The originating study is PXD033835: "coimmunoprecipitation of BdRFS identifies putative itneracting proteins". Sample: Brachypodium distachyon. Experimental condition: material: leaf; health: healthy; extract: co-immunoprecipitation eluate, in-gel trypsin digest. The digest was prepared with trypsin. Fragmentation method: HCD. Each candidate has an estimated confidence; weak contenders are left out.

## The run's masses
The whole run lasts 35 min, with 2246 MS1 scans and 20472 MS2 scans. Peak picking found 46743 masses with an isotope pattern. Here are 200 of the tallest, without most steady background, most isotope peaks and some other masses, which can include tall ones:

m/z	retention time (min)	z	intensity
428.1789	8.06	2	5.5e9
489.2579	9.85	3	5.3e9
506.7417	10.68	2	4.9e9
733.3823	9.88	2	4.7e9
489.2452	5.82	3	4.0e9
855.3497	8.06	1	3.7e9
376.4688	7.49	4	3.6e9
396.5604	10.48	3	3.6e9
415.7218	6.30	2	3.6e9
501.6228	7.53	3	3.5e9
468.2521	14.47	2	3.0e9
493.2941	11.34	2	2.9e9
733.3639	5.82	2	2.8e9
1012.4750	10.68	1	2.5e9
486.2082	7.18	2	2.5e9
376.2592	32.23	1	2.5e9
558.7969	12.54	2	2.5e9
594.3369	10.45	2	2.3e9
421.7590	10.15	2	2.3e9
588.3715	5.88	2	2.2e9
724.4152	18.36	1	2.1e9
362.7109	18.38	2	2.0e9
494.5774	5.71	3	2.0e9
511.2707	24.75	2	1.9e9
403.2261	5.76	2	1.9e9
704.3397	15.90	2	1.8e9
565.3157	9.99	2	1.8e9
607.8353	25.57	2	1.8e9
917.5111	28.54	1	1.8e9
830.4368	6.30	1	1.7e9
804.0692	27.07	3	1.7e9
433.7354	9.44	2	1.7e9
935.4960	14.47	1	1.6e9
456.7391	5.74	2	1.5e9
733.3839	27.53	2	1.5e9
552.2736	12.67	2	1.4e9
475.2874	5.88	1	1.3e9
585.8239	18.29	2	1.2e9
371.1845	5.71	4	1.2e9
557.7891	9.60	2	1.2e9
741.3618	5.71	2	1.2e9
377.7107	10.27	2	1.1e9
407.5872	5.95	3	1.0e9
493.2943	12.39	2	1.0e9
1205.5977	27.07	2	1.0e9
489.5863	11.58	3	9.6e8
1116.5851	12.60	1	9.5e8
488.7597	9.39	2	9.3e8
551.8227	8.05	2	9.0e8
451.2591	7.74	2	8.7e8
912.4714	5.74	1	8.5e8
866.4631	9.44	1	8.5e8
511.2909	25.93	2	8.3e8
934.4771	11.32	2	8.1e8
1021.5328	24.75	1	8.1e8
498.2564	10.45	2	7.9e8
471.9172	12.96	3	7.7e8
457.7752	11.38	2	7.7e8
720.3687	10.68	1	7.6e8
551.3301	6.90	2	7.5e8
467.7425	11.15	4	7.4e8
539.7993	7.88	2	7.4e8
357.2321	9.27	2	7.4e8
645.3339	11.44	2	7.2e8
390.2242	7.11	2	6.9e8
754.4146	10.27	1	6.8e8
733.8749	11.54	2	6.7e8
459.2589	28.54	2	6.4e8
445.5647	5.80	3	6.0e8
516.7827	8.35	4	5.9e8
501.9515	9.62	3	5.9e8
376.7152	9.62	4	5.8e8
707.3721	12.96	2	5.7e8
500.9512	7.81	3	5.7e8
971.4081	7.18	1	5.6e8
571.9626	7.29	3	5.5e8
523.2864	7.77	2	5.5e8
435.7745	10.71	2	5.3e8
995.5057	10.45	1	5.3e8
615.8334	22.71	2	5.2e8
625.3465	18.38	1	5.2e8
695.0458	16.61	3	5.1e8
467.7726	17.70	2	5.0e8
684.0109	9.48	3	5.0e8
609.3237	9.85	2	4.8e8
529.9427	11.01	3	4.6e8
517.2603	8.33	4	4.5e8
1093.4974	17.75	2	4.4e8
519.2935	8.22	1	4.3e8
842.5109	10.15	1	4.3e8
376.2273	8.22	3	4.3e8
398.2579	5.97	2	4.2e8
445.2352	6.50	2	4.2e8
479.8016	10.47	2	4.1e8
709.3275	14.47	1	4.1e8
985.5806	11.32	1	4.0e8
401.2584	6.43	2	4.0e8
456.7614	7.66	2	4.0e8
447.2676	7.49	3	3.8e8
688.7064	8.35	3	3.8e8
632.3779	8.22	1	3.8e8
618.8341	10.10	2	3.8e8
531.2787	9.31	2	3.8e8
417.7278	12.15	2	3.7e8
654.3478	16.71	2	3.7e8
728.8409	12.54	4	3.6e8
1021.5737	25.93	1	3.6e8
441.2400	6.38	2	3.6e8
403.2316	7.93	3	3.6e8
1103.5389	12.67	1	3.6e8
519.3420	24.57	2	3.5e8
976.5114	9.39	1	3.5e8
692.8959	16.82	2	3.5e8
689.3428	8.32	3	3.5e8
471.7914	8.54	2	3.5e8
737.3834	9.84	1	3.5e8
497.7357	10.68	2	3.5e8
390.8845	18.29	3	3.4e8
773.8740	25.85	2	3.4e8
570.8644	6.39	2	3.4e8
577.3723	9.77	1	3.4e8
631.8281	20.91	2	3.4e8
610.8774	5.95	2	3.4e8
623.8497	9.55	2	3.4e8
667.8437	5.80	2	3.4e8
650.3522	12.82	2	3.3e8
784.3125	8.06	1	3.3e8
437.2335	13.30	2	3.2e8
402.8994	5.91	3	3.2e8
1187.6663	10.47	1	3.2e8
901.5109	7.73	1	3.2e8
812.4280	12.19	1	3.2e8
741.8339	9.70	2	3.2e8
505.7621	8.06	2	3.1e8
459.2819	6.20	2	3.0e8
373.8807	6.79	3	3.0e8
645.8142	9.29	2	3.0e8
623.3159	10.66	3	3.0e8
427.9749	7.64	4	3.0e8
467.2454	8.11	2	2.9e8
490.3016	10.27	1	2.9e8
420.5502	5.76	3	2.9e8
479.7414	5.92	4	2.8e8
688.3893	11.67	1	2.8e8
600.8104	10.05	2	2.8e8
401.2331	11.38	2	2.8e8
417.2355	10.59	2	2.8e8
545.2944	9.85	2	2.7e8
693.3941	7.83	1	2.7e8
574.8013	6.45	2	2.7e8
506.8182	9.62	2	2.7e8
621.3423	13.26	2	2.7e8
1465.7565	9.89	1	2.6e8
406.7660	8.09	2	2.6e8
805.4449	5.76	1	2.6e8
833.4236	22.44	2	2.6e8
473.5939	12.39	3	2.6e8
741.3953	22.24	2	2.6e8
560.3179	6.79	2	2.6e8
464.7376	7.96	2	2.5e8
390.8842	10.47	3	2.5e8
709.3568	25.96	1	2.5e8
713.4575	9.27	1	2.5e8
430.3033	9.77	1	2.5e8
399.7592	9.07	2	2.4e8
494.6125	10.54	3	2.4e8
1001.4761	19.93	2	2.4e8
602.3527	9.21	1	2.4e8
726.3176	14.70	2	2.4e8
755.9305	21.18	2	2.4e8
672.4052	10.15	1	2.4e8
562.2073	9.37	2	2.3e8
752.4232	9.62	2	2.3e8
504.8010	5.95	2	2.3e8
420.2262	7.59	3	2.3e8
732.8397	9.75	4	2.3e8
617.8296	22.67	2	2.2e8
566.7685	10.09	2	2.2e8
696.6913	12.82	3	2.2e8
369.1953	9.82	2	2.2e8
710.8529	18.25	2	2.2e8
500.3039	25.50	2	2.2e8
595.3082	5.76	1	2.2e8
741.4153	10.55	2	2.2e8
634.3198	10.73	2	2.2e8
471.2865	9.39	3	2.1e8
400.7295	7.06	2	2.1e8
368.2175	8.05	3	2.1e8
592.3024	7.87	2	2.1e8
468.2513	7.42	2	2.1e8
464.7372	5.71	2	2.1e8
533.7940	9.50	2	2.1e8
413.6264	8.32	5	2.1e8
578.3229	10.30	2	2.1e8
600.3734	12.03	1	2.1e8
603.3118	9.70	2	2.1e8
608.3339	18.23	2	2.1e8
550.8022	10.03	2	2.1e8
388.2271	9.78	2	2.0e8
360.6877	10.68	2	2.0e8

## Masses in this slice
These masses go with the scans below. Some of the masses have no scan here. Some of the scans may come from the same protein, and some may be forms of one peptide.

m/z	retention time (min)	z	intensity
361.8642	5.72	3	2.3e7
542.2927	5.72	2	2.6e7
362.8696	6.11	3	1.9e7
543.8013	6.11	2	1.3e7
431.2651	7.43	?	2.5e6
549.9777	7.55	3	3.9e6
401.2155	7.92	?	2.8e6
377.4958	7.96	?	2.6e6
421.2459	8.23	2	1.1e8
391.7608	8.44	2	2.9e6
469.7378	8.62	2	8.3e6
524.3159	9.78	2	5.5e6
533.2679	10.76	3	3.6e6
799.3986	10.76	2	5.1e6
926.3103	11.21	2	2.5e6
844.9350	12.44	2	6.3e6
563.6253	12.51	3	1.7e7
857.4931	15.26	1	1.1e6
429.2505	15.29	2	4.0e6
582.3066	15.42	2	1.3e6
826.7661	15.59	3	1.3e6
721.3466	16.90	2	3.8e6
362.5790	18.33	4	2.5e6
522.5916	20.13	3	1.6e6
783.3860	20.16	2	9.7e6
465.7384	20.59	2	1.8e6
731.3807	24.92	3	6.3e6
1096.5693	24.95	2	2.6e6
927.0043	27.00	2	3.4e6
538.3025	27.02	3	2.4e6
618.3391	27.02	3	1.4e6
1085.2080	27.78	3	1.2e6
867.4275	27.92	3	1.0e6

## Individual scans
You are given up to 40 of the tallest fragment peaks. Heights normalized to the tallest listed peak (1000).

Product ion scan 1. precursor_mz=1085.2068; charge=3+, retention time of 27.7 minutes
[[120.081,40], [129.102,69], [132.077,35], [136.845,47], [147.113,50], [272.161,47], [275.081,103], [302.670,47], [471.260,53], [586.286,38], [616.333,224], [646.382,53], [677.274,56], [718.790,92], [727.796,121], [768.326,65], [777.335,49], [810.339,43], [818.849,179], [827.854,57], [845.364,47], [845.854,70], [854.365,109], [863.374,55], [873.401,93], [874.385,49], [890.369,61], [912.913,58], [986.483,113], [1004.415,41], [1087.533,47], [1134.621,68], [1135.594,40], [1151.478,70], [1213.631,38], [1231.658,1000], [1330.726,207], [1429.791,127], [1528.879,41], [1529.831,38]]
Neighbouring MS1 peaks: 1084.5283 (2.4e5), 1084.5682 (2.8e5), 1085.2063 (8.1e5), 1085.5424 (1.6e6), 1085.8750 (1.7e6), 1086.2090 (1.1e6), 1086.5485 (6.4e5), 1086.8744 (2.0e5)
Best candidate: NC(+57.02)TQKEENFSDTVTAVVVPPYIDSAEIVK
ID confidence: very high, 99%
Other possibilities: none found
Peak identities:
imm(F)	120.081
y1-H2O	129.102
y1	147.113
internal VTA	272.161
b2	275.081
internal PPYI	471.260
internal PPYID	586.286
y11 2+	616.333
y6	646.382
b11 2+	677.274
b12-H2O 2+	718.790
b12 2+	727.796
b13-H2O 2+	768.326
b13 2+	777.335
b14-H2O 2+	818.849
b14 2+	827.854
b15-H2O 2+	854.365
b15 2+	863.374
b7	890.369
b16 2+	912.913
b8	1004.415
b9	1151.478
y11	1231.658
y12	1330.726
y13	1429.791
y14	1528.879

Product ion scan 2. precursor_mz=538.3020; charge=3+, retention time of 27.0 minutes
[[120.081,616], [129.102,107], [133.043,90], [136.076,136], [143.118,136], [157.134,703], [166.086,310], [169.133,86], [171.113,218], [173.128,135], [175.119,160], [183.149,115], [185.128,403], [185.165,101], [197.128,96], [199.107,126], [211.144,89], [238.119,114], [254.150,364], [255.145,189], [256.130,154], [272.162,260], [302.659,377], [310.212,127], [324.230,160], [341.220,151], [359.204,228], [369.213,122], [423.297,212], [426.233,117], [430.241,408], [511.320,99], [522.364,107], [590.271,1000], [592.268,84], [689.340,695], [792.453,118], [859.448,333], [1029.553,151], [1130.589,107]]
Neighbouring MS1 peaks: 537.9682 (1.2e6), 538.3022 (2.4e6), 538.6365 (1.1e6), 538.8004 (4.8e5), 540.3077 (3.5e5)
Best candidate: ALSLPTGLGIVC(+57.02)ASPR picked at isotope +1
ID confidence: very high, 99%
Other possibilities: none found
Peak identities:
imm(C(cam))	133.043
internal GL-CO	143.118
a2	157.134
internal GL	171.113
y1	175.119
internal LP-CO	183.149
b2	185.128
internal PT	199.107
internal LP	211.144
internal PTG-H2O	238.119
b3-H2O	254.150
y2-NH3	255.145
internal PTG	256.130
b3	272.162
internal GLGI	341.220
y3	359.204
internal LPTG	369.213
internal PTGLG	426.233
y4	430.241
y5	590.271
y6	689.340
b9-H2O	792.453
y8	859.448
y10	1029.553
y11	1130.589

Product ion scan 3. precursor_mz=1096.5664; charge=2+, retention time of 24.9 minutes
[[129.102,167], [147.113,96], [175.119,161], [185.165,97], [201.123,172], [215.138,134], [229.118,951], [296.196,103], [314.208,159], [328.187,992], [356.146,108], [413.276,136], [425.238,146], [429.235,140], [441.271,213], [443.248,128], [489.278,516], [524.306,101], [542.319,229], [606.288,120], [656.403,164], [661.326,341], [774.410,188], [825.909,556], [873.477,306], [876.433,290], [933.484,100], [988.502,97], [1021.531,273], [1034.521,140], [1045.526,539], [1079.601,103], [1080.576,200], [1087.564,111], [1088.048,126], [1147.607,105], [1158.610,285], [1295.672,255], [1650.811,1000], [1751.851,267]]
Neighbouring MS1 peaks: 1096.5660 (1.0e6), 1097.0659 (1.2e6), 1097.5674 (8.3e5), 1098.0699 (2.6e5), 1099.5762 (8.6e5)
Best candidate: VEVITPEEHLGDVIGDLNSR
ID confidence: very high, 99%
Other possibilities: none found
Peak identities:
y1	175.119
a2	201.123
internal IT	215.138
b2	229.118
internal VIT-H2O	296.196
internal VIT	314.208
b3	328.187
internal PEE	356.146
a4	413.276
b4	441.271
internal EVIT	443.248
y4	489.278
b5-H2O	524.306
b5	542.319
internal PEEHL	606.288
y6	661.326
y7	774.410
y15 2+	825.909
y8	873.477
y16 2+	876.433
y9	988.502
b9	1034.521
y10	1045.526
precursor-H2O 2+	1087.564
precursor-NH3 2+	1088.048
b10	1147.607
y11	1158.610
y12	1295.672
y15	1650.811
y16	1751.851

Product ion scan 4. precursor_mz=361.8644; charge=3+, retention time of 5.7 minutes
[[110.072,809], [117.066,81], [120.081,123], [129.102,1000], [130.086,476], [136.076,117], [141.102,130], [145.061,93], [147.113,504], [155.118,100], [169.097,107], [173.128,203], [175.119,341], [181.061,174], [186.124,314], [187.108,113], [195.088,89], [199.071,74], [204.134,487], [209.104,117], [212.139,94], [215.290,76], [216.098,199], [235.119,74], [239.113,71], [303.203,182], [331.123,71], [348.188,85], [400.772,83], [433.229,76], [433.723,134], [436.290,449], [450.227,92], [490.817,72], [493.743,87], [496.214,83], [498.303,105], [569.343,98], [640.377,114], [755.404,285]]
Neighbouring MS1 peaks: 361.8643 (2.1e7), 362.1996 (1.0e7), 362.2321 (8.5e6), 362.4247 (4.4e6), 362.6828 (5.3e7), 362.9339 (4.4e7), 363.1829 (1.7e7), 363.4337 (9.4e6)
Best candidate: LSQDAAHTIK
ID confidence: very high, 99%
Other possibilities: none found
Peak identities:
imm(H)	110.072
y1-H2O	129.102
y1-NH3	130.086
y1	147.113
a2	173.128
internal SQD	331.123
y8-H2O 2+	433.229
y8-NH3 2+	433.723
y4	498.303
y5	569.343
y6	640.377
y7	755.404

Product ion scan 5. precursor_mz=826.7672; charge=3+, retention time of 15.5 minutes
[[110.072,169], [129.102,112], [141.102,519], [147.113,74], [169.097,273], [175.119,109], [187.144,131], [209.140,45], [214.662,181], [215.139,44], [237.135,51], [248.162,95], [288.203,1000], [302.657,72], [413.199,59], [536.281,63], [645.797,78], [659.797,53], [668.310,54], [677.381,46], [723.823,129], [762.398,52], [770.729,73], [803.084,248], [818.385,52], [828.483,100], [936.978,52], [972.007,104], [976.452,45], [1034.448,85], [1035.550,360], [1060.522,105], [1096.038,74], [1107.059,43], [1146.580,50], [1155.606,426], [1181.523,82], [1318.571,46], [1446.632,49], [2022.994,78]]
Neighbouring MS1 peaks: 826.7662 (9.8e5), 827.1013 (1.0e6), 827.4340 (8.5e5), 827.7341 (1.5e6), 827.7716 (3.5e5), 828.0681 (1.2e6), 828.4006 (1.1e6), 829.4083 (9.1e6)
Best candidate: APPGNVAGNHTWVGAPPQRPADLR
ID confidence: low, 60%
Other possibilities: none found
Peak identities:
imm(H)	110.072
a2	141.102
b2	169.097
y1	175.119
y2	288.203
b6	536.281
y22 3+	770.729
y23 3+	803.084
y18 2+	972.007
b22 2+	1096.038
y21 2+	1107.059
y22-H2O 2+	1146.580
y22 2+	1155.606
Apparently also in the isolation window: TLDTVHHDDFHQPNFGTASITK [z=3] - y1 147.113, b2 215.139, y2 248.162, y7 677.381, b9 1034.448, y10 1035.550, b10 1181.523, b12 1446.632

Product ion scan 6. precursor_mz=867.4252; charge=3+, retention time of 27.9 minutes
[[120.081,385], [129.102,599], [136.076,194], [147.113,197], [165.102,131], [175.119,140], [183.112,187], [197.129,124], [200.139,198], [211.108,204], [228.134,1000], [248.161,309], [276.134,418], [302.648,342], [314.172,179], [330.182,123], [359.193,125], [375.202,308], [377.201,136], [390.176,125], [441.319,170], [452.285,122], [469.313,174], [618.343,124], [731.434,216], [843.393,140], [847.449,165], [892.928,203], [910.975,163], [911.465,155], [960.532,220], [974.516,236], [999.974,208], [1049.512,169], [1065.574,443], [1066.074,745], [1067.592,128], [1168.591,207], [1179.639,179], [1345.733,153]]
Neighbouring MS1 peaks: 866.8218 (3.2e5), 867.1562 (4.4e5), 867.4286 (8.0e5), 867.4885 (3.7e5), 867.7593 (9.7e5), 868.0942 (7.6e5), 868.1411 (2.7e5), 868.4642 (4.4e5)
Best candidate: LNFQVDVVESDWGHGADLGALETK
ID confidence: very high, 99%
Other possibilities: none found
Peak identities:
imm(F)	120.081
y1-H2O	129.102
y1	147.113
a2	200.139
b2-NH3	211.108
b2	228.134
y2	248.161
internal FQ	276.134
internal VDV	314.172
y3-H2O	359.193
b3	375.202
y3	377.201
internal NFQ	390.176
y6	618.343
y7	731.434
y16 2+	843.393
y17 2+	892.928
y10	974.516
y19 2+	999.974
y20 2+	1049.512
y12	1168.591

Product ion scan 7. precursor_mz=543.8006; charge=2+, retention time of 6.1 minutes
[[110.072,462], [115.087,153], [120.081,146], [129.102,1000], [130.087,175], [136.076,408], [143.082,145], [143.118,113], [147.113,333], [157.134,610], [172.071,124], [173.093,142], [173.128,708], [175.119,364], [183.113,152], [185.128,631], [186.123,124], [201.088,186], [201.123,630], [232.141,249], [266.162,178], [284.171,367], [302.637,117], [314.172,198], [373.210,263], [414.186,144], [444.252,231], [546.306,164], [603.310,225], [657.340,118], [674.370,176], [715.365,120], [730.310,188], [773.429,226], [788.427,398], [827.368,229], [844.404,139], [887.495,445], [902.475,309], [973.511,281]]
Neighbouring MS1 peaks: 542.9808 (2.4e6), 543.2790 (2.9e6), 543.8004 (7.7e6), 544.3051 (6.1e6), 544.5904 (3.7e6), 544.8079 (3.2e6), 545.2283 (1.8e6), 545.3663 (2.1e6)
Best candidate: IAEVQYVHK
ID confidence: very high, 99%
Other possibilities: none found
Peak identities:
imm(H)	110.072
y1-H2O	129.102
y1-NH3	130.087
imm(Y)	136.076
y1	147.113
a2	157.134
b2	185.128
y2-H2O	266.162
y2	284.171
b3	314.172
y4	546.306
y5-NH3	657.340
y6	773.429
y7	902.475
y8	973.511

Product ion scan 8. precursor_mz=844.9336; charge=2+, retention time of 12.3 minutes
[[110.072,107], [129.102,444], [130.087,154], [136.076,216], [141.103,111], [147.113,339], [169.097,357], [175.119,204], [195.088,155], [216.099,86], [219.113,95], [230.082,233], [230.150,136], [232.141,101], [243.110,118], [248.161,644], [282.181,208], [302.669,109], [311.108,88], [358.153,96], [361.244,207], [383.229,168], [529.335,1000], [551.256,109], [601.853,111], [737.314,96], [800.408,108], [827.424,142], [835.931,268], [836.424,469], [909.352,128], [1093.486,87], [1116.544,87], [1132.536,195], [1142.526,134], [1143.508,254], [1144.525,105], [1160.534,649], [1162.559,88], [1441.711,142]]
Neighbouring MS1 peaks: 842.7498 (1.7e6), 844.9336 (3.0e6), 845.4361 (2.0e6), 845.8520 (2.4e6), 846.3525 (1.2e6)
Best candidate: QNEDYRSPAVPALTK
ID confidence: high, 90%
Other possibilities: none found
Peak identities:
y1-H2O	129.102
y1-NH3	130.087
imm(Y)	136.076
internal PA-CO	141.103
y1	147.113
internal PA	169.097
y2-H2O	230.150
b2	243.110
y2	248.161
internal PAL	282.181
y3	361.244
internal PALT	383.229
y5	529.335
y11 2+	601.853
precursor-H2O 2+	835.931
precursor-NH3 2+	836.424
a10	1132.536
b10-H2O	1142.526
b10-NH3	1143.508
b10	1160.534
b13	1441.711

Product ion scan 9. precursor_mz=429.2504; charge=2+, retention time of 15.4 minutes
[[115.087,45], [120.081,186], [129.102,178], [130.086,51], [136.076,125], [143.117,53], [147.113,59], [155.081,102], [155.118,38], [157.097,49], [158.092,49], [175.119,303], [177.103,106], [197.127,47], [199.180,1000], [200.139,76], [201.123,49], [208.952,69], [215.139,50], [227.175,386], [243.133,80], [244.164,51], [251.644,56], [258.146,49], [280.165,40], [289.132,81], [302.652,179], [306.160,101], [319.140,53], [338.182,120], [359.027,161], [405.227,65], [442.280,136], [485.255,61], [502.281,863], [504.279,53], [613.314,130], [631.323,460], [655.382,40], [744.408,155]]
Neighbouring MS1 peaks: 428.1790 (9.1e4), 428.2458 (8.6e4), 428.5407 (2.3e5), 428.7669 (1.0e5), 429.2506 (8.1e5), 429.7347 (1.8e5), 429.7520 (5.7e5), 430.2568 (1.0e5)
Best candidate: LLEPVMR
ID confidence: very high, 98%
Other possibilities: none found
Peak identities:
y1-NH3	158.092
y1	175.119
internal PV	197.127
a2	199.180
b2	227.175
y4-NH3 2+	243.133
y4 2+	251.644
y2-NH3	289.132
y2	306.160
y3	405.227
y4-NH3	485.255
y4	502.281
y5-H2O	613.314
y5	631.323
y6	744.408

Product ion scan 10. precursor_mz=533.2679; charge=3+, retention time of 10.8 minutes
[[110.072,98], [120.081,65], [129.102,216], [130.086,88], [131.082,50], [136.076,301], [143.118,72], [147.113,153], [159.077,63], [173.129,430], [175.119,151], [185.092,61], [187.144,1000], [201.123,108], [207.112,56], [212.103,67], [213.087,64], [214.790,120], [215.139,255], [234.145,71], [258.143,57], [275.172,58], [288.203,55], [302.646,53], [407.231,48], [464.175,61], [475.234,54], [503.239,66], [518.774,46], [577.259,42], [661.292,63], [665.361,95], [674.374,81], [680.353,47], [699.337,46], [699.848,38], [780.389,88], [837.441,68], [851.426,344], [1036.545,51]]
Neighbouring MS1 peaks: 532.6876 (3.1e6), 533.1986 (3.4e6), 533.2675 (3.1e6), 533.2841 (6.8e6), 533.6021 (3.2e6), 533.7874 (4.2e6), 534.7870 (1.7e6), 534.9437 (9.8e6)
Best candidate: SLETMPSRAEVYSK
ID confidence: high, 90%
Other possibilities: none found
Peak identities:
y1-H2O	129.102
y1-NH3	130.086
imm(Y)	136.076
y1	147.113
a2	173.129
b2	201.123
y2	234.145
y9 2+	518.774
y12 2+	699.337
y9	1036.545

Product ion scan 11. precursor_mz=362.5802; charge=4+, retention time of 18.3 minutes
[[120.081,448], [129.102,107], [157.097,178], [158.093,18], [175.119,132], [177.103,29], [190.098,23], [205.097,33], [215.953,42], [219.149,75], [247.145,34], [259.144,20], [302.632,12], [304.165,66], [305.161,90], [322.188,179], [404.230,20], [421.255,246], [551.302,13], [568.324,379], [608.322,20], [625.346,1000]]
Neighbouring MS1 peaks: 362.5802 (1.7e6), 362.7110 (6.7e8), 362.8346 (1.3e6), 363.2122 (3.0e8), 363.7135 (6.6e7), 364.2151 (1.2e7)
Best candidate: none found

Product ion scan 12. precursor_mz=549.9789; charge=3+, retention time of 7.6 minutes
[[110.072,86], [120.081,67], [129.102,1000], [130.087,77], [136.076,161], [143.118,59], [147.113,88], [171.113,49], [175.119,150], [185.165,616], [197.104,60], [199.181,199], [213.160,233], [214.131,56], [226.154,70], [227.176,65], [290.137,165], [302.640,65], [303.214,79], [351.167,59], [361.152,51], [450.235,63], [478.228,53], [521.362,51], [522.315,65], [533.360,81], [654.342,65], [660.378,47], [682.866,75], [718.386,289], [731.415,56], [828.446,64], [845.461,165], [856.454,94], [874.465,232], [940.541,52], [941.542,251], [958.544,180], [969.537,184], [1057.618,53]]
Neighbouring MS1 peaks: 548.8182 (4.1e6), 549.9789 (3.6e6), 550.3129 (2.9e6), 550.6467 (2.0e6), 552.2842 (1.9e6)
Best candidate: LVAGSYVLNANKDRK
ID confidence: very high, 99%
Other possibilities: none found
Peak identities:
y1-H2O	129.102
y1-NH3	130.087
imm(Y)	136.076
internal VA-CO	143.118
y1	147.113
internal VA	171.113
a2	185.165
b2	213.160
y2	303.214
y5	660.378
y12 2+	682.866
y13 2+	718.386
y6	731.415
y7	845.461
y8-H2O	940.541
y8	958.544
y9	1057.618

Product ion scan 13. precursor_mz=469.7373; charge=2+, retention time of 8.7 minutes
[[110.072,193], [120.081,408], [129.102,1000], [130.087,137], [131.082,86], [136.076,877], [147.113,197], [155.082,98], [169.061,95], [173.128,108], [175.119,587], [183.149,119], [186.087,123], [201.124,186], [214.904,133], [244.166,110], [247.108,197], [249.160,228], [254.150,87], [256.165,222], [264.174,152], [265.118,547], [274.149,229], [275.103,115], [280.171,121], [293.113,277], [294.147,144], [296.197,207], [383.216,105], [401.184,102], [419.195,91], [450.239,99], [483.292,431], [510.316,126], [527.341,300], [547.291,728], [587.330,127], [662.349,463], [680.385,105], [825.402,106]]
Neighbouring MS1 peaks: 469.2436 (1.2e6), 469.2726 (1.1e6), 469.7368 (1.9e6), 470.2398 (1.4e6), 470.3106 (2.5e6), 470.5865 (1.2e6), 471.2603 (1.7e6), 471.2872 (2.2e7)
Best candidate: EYVPGVM(+15.99)K
ID confidence: very high, 99%
Other possibilities: none found
Peak identities:
y1-H2O	129.102
y1-NH3	130.087
imm(Y)	136.076
y1	147.113
internal VPG	254.150
a2	265.118
y5 2+	274.149
b2-H2O	275.103
b2	293.113
y2	294.147
internal PGVM(+15.99)	401.184
y4	450.239
y5-CH4SO	483.292
y5	547.291

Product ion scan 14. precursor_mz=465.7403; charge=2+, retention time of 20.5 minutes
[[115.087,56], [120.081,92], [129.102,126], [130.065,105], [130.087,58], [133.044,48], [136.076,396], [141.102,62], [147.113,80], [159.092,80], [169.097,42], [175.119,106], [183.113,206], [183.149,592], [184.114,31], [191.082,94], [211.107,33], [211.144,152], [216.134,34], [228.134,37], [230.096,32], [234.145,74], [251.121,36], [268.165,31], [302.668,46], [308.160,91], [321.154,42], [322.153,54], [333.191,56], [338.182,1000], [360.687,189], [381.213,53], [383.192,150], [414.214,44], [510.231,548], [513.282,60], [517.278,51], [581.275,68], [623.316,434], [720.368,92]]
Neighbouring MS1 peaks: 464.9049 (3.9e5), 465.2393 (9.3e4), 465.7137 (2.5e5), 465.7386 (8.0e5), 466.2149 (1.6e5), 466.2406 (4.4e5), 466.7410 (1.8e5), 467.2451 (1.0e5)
Best candidate: (-17.03)-QVPLGDYR
ID confidence: very high, 99%
Other possibilities: none found
Peak identities:
imm(Y)	136.076
y1	175.119
a2	183.113
internal PL-CO	183.149
b2	211.107
internal PL	211.144
internal PLG	268.165
b3	308.160
y2-NH3	321.154
y2	338.182
y6 2+	360.687
internal PLGD	383.192
y4	510.231
y5	623.316
y6	720.368

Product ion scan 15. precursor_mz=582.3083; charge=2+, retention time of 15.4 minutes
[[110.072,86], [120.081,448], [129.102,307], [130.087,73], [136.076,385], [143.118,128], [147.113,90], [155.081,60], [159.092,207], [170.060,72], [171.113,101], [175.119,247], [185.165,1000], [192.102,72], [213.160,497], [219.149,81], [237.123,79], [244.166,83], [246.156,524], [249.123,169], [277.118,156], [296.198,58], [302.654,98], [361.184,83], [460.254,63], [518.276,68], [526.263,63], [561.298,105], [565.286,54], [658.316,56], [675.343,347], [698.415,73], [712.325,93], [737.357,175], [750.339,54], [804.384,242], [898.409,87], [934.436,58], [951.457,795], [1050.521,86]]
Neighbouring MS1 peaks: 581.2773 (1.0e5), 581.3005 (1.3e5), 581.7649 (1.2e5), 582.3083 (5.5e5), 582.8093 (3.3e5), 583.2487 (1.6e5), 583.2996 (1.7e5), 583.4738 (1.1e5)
Best candidate: IVFENTVDAR
ID confidence: very high, 99%
Other possibilities: none found
Peak identities:
imm(F)	120.081
y1	175.119
a2	185.165
b2	213.160
y2	246.156
internal FE-CO	249.123
internal FE	277.118
y3	361.184
y4	460.254
y5	561.298
y6-NH3	658.316
y6	675.343
y7	804.384
y8-NH3	934.436
y8	951.457
y9	1050.521

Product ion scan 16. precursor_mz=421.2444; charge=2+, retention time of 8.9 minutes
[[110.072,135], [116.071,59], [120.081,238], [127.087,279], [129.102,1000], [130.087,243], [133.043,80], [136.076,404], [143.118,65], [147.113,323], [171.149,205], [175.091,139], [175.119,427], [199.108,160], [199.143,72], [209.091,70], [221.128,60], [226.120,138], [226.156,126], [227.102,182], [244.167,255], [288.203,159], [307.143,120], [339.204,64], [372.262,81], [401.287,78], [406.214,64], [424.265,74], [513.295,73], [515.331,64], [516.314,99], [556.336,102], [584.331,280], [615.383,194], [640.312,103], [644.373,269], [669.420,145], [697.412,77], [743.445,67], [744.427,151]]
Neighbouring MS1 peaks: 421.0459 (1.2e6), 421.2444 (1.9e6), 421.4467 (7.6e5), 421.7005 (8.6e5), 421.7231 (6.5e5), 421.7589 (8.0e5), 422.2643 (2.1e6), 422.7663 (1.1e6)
Best candidate: PEVVLER
ID confidence: high, 95%
Other possibilities: none found
Peak identities:
y1	175.119
a2	199.108
b2-H2O	209.091
b2	227.102
y4	516.314
y5	615.383
y6	744.427

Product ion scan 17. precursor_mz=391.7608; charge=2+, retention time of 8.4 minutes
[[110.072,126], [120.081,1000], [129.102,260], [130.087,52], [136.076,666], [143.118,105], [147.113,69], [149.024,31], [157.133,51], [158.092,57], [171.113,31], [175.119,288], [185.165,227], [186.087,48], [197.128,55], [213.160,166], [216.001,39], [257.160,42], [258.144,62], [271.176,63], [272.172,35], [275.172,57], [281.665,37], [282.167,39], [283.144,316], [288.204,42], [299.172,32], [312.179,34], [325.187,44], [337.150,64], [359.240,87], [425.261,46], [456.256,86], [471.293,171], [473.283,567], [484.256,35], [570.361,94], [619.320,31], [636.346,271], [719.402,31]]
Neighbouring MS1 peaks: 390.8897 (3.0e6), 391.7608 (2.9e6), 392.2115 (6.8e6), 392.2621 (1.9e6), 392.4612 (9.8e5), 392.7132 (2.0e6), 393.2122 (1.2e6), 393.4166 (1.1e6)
Best candidate: VLVPVQK
ID confidence: high, 95%
Other possibilities: none found
Peak identities:
y1-H2O	129.102
y1-NH3	130.087
y1	147.113
a2	185.165
b2	213.160
y2-H2O	257.160
y2-NH3	258.144
y2	275.172
y4	471.293
y5	570.361

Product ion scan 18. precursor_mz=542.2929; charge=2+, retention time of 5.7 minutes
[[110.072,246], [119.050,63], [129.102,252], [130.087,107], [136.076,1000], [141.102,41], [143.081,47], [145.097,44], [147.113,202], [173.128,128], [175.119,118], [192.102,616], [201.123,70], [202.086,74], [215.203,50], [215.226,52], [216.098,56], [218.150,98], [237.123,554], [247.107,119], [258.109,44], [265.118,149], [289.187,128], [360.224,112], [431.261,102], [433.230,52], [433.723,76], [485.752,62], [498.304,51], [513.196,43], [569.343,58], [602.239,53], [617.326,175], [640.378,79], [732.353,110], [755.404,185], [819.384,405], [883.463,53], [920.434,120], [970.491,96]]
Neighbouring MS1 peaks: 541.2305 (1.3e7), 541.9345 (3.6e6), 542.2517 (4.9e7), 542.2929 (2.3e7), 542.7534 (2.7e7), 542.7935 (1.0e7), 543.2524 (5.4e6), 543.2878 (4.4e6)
The same neutral mass as scan 4, in a different charge state and at about the same time. Shared peaks include that scan's y1, y4, y5, y6 and y7.
Best candidate: LSQDAAHTIK
ID confidence: very high, 99%
Other possibilities: none found
Peak identities:
imm(H)	110.072
y1-H2O	129.102
y1-NH3	130.087
y1	147.113
a2	173.128
b2	201.123
internal DAA	258.109
y8-H2O 2+	433.230
y8-NH3 2+	433.723
y9 2+	485.752
y4	498.304
y5	569.343
y6	640.378
y7	755.404
y8	883.463
y9	970.491

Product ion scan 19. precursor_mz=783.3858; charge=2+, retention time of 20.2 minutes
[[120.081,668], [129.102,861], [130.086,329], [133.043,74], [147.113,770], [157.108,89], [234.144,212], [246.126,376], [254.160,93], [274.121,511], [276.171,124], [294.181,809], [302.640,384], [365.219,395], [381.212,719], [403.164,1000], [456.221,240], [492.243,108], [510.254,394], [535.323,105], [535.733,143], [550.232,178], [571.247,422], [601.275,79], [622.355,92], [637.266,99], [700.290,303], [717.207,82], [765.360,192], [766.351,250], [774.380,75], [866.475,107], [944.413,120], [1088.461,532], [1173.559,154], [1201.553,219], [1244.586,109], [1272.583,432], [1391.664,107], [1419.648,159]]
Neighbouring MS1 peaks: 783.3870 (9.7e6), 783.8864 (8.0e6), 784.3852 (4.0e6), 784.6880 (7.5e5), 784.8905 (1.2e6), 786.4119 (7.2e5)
Best candidate: RPSDDEPFSGLAFK
ID confidence: very high, 99%
Other possibilities: none found
Peak identities:
imm(F)	120.081
y1-H2O	129.102
y1-NH3	130.086
y1	147.113
b2	254.160
y2-H2O	276.171
y2	294.181
y3	365.219
b4	456.221
y5	535.323
b10-H2O 2+	535.733
b5	571.247
b11 2+	601.275
y6	622.355
b6	700.290
precursor-H2O 2+	774.380
y8	866.475
b8	944.413
b10	1088.461
a11	1173.559
b11	1201.553
a12	1244.586
b12	1272.583
a13	1391.664
b13	1419.648

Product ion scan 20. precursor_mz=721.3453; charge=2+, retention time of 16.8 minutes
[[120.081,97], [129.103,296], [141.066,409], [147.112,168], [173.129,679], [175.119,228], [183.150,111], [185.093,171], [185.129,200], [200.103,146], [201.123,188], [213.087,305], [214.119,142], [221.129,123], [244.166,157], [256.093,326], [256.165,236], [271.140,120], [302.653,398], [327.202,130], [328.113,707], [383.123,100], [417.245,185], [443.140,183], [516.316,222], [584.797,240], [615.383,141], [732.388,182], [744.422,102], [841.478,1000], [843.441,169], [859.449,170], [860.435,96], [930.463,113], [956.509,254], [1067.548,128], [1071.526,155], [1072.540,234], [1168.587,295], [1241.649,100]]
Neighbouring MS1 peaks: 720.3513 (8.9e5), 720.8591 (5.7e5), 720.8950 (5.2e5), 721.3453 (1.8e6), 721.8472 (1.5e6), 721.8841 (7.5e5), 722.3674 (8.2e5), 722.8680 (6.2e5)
Against scan 16, the neutral mass is about 600.20 Da heavier. The peaks in common include scan 16's y1, y4, y5 and y6.
Best candidate: GTDPDDPEVVLER
ID confidence: very high, 99%
Other possibilities: none found
Peak identities:
b2-H2O	141.066
y1	175.119
b3-H2O	256.093
internal DPD	328.113
y3	417.245
internal DPDD	443.140
y4	516.316
y10 2+	584.797
y5	615.383
y6	744.422
y7	841.478
y8	956.509
y9	1071.526
y10	1168.587

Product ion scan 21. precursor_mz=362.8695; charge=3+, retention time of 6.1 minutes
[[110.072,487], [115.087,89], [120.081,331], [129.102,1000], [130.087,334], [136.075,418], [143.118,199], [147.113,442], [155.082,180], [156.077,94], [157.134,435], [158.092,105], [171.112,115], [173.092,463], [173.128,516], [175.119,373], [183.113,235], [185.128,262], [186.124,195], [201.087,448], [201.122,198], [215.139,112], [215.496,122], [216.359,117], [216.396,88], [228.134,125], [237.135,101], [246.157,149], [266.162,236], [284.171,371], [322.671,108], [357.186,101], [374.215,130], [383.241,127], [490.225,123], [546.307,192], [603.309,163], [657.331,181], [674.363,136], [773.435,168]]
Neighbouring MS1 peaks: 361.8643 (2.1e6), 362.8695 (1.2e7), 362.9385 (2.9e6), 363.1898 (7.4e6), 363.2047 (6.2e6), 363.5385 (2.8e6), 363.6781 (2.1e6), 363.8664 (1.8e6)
Same neutral mass as scan 7, in a different charge state and at about the same time. The peaks in common include that scan's b2, y1, y2, y4 and y6.
Best candidate: IAEVQYVHK
ID confidence: very high, 99%
Other possibilities: none found
Peak identities:
imm(H)	110.072
y1-H2O	129.102
y1-NH3	130.087
imm(Y)	136.075
y1	147.113
a2	157.134
b2	185.128
y2-H2O	266.162
y2	284.171
y3	383.241
y4	546.307
y5-NH3	657.331
y5	674.363
y6	773.435

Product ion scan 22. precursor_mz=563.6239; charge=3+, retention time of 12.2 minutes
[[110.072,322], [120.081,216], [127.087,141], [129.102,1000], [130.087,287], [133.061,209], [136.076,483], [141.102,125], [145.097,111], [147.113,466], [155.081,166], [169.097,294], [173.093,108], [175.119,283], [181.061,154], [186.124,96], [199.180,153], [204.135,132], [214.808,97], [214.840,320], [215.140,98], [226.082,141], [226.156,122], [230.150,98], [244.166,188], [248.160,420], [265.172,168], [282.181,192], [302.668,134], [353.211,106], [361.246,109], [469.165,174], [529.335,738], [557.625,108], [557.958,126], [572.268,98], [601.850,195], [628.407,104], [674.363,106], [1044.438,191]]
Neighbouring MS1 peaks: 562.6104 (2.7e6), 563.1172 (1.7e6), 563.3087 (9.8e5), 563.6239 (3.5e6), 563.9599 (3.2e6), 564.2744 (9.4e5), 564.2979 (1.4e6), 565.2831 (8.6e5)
Same neutral mass as scan 8, in a different charge state and at about the same time. The peaks in common include that scan's y1, y2, y3, y5 and y11 2+.
Best candidate: QNEDYRSPAVPALTK
ID confidence: high, 90%
Other possibilities: none found
Peak identities:
y1-H2O	129.102
y1-NH3	130.087
imm(Y)	136.076
internal PA-CO	141.102
y1	147.113
internal PA	169.097
internal LT	215.140
b2-NH3	226.082
y2-H2O	230.150
y2	248.160
y5 2+	265.172
internal PAL	282.181
y3	361.246
b4-H2O	469.165
y5	529.335
precursor-H2O 3+	557.625
precursor-NH3 3+	557.958
y11 2+	601.850
y6	628.407
b9-NH3	1044.438

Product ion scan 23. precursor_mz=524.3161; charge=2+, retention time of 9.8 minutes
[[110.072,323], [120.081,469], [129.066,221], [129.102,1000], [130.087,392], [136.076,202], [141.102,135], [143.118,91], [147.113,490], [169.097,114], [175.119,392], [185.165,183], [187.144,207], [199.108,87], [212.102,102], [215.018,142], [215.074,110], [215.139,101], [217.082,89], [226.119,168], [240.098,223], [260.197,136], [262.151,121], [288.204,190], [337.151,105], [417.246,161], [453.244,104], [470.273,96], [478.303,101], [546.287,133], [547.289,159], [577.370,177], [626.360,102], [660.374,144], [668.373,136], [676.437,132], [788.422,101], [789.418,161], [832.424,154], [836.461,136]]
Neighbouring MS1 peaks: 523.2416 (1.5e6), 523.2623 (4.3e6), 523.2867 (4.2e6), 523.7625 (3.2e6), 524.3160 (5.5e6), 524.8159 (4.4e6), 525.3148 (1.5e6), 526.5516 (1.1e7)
Best candidate: ENKVVAFIK
ID confidence: very high, 99%
Other possibilities: none found
Peak identities:
imm(F)	120.081
y1-H2O	129.102
y1-NH3	130.087
y1	147.113
y2	260.197
b4-H2O	453.244
y4	478.303
y5	577.370
y6	676.437
b7	788.422

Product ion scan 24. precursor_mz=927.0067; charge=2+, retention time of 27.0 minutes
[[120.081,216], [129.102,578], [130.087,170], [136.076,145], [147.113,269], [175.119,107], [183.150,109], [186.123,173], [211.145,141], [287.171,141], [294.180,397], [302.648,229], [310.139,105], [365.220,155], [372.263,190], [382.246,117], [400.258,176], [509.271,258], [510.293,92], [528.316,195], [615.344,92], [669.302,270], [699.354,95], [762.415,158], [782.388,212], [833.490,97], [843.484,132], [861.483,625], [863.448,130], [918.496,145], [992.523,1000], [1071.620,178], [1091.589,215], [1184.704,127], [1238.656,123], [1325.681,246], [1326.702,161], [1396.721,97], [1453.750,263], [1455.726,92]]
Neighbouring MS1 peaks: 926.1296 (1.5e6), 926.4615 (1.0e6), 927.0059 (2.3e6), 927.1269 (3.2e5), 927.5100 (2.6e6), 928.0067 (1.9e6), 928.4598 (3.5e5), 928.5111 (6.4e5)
Best candidate: KGTIGASFVPILC(+57.02)GSAFK
ID confidence: very high, 99%
Other possibilities: none found
Peak identities:
imm(F)	120.081
y1-H2O	129.102
y1-NH3	130.087
y1	147.113
internal PI-CO	183.150
b2	186.123
internal PI	211.145
b3	287.171
y2	294.180
y3	365.220
a4	372.263
b4-H2O	382.246
b4	400.258
y5	509.271
b6	528.316
b7	615.344
y6	669.302
b8	762.415
y7	782.388
a9	833.490
b9-H2O	843.484
b9	861.483
precursor-NH3 2+	918.496
y9	992.523
b11	1071.620
y10	1091.589
b12	1184.704
y11	1238.656
y12	1325.681
y13	1396.721
y14	1453.750

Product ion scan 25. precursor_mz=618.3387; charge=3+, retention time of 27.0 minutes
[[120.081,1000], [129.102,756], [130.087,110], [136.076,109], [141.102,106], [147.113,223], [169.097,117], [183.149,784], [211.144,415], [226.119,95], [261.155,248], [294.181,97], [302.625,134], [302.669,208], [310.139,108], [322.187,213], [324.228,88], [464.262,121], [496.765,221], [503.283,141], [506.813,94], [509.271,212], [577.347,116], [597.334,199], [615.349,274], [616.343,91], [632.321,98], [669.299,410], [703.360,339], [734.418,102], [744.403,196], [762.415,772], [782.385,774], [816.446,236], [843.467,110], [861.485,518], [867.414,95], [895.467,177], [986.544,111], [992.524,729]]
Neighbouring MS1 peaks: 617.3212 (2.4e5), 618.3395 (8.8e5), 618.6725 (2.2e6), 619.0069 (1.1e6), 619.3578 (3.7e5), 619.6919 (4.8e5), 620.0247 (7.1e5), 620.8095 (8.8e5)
The same neutral mass as scan 24, at another charge and at about the same time. The peaks in common include scan 24's b8, b9, y1, y2, y5, y6, y7 and y9.
Best candidate: KGTIGASFVPILC(+57.02)GSAFK
ID confidence: very high, 99%
Other possibilities: none found
Peak identities:
imm(F)	120.081
y1-H2O	129.102
y1-NH3	130.087
y1	147.113
b2-NH3	169.097
internal PI-CO	183.149
internal PI	211.144
y2	294.181
internal PIL	324.228
y9 2+	496.765
y5	509.271
b7-H2O	597.334
b7	615.349
y6	669.299
a8	734.418
b8-H2O	744.403
b8	762.415
y7	782.385
b9-H2O	843.467
b9	861.485
y8	895.467
y9	992.524

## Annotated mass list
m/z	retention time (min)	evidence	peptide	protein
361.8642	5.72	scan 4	LSQDAAHTIK	Aminotransferase class V domain-containing protein (A0A0Q3FGU5)
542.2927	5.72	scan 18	LSQDAAHTIK	Aminotransferase class V domain-containing protein (A0A0Q3FGU5)
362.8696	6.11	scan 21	IAEVQYVHK	Elongation factor G, chloroplastic (A0A0Q3E7E5)
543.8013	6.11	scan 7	IAEVQYVHK	Elongation factor G, chloroplastic (A0A0Q3E7E5)
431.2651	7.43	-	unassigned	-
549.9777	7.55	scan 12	LVAGSYVLNANKDRK	Elongation factor G, chloroplastic (A0A0Q3E7E5)
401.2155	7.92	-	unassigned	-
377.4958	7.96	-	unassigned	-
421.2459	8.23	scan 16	PEVVLER	Elongation factor G, chloroplastic (A0A0Q3E7E5)
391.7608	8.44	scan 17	VLVPVQK	K Homology domain-containing protein (I1IGS9)
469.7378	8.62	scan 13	EYVPGVM(+15.99)K	Elongation factor G, chloroplastic (A0A0Q3E7E5)
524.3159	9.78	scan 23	ENKVVAFIK	Glutaredoxin domain-containing protein (I1IV88)
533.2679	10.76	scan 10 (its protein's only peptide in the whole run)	SLETMPSRAEVYSK	Large ribosomal subunit protein uL10c (I1H6Q0) (rests on one peptide)
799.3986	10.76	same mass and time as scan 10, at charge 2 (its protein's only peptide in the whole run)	SLETMPSRAEVYSK	Large ribosomal subunit protein uL10c (I1H6Q0) (rests on one peptide)
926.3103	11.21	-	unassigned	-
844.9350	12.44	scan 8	QNEDYRSPAVPALTK	Aminotransferase class V domain-containing protein (A0A0Q3FGU5)
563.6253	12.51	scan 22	QNEDYRSPAVPALTK	Aminotransferase class V domain-containing protein (A0A0Q3FGU5)
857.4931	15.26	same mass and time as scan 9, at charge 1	LLEPVMR	Elongation factor G, chloroplastic (A0A0Q3E7E5)
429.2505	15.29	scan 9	LLEPVMR	Elongation factor G, chloroplastic (A0A0Q3E7E5)
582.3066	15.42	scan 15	IVFENTVDAR	Vacuolar ATP synthase subunit E (A0A0Q3GCU2)
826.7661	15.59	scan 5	APPGNVAGNHTWVGAPPQRPADLR (uncertain)	Glutaredoxin domain-containing protein (I1IV88), if the peptide is right
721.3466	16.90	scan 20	GTDPDDPEVVLER	Elongation factor G, chloroplastic (A0A0Q3E7E5)
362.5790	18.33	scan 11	unassigned	-
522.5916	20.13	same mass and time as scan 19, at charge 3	RPSDDEPFSGLAFK	Elongation factor G, chloroplastic (A0A0Q3E7E5)
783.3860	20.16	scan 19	RPSDDEPFSGLAFK	Elongation factor G, chloroplastic (A0A0Q3E7E5)
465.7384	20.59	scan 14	(-17.03)-QVPLGDYR	Elongation factor G, chloroplastic (A0A0Q3E7E5)
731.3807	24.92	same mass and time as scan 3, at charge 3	VEVITPEEHLGDVIGDLNSR	Elongation factor G, chloroplastic (A0A0Q3E7E5)
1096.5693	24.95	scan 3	VEVITPEEHLGDVIGDLNSR	Elongation factor G, chloroplastic (A0A0Q3E7E5)
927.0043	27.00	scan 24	KGTIGASFVPILC(+57.02)GSAFK	Elongation factor G, chloroplastic (A0A0Q3E7E5)
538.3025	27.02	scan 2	ALSLPTGLGIVC(+57.02)ASPR picked at isotope +1	Aminotransferase class V domain-containing protein (A0A0Q3FGU5)
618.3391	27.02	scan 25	KGTIGASFVPILC(+57.02)GSAFK	Elongation factor G, chloroplastic (A0A0Q3E7E5)
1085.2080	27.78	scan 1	NC(+57.02)TQKEENFSDTVTAVVVPPYIDSAEIVK	Aminotransferase class V domain-containing protein (A0A0Q3FGU5)
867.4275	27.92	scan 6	LNFQVDVVESDWGHGADLGALETK	Aminotransferase class V domain-containing protein (A0A0Q3FGU5)

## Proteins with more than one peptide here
- Scans 1, 2, 4, 6, 8, 18 and 22: 5 peptides of Aminotransferase class V domain-containing protein (BRADI_3g39750v3, A0A0Q3FGU5). These scans cover residues 138-152, 213-246, 309-324 and 403-431 of its 508 residues.
- Scans 3, 7, 9, 12, 13, 14, 16, 19, 20, 21, 24 and 25: 10 peptides of Elongation factor G, chloroplastic (LOC100820968, A0A0Q3E7E5). These scans cover residues 75-82, 318-335, 361-387, 407-421, 561-569, 608-615 and 672-698 of its 768 residues.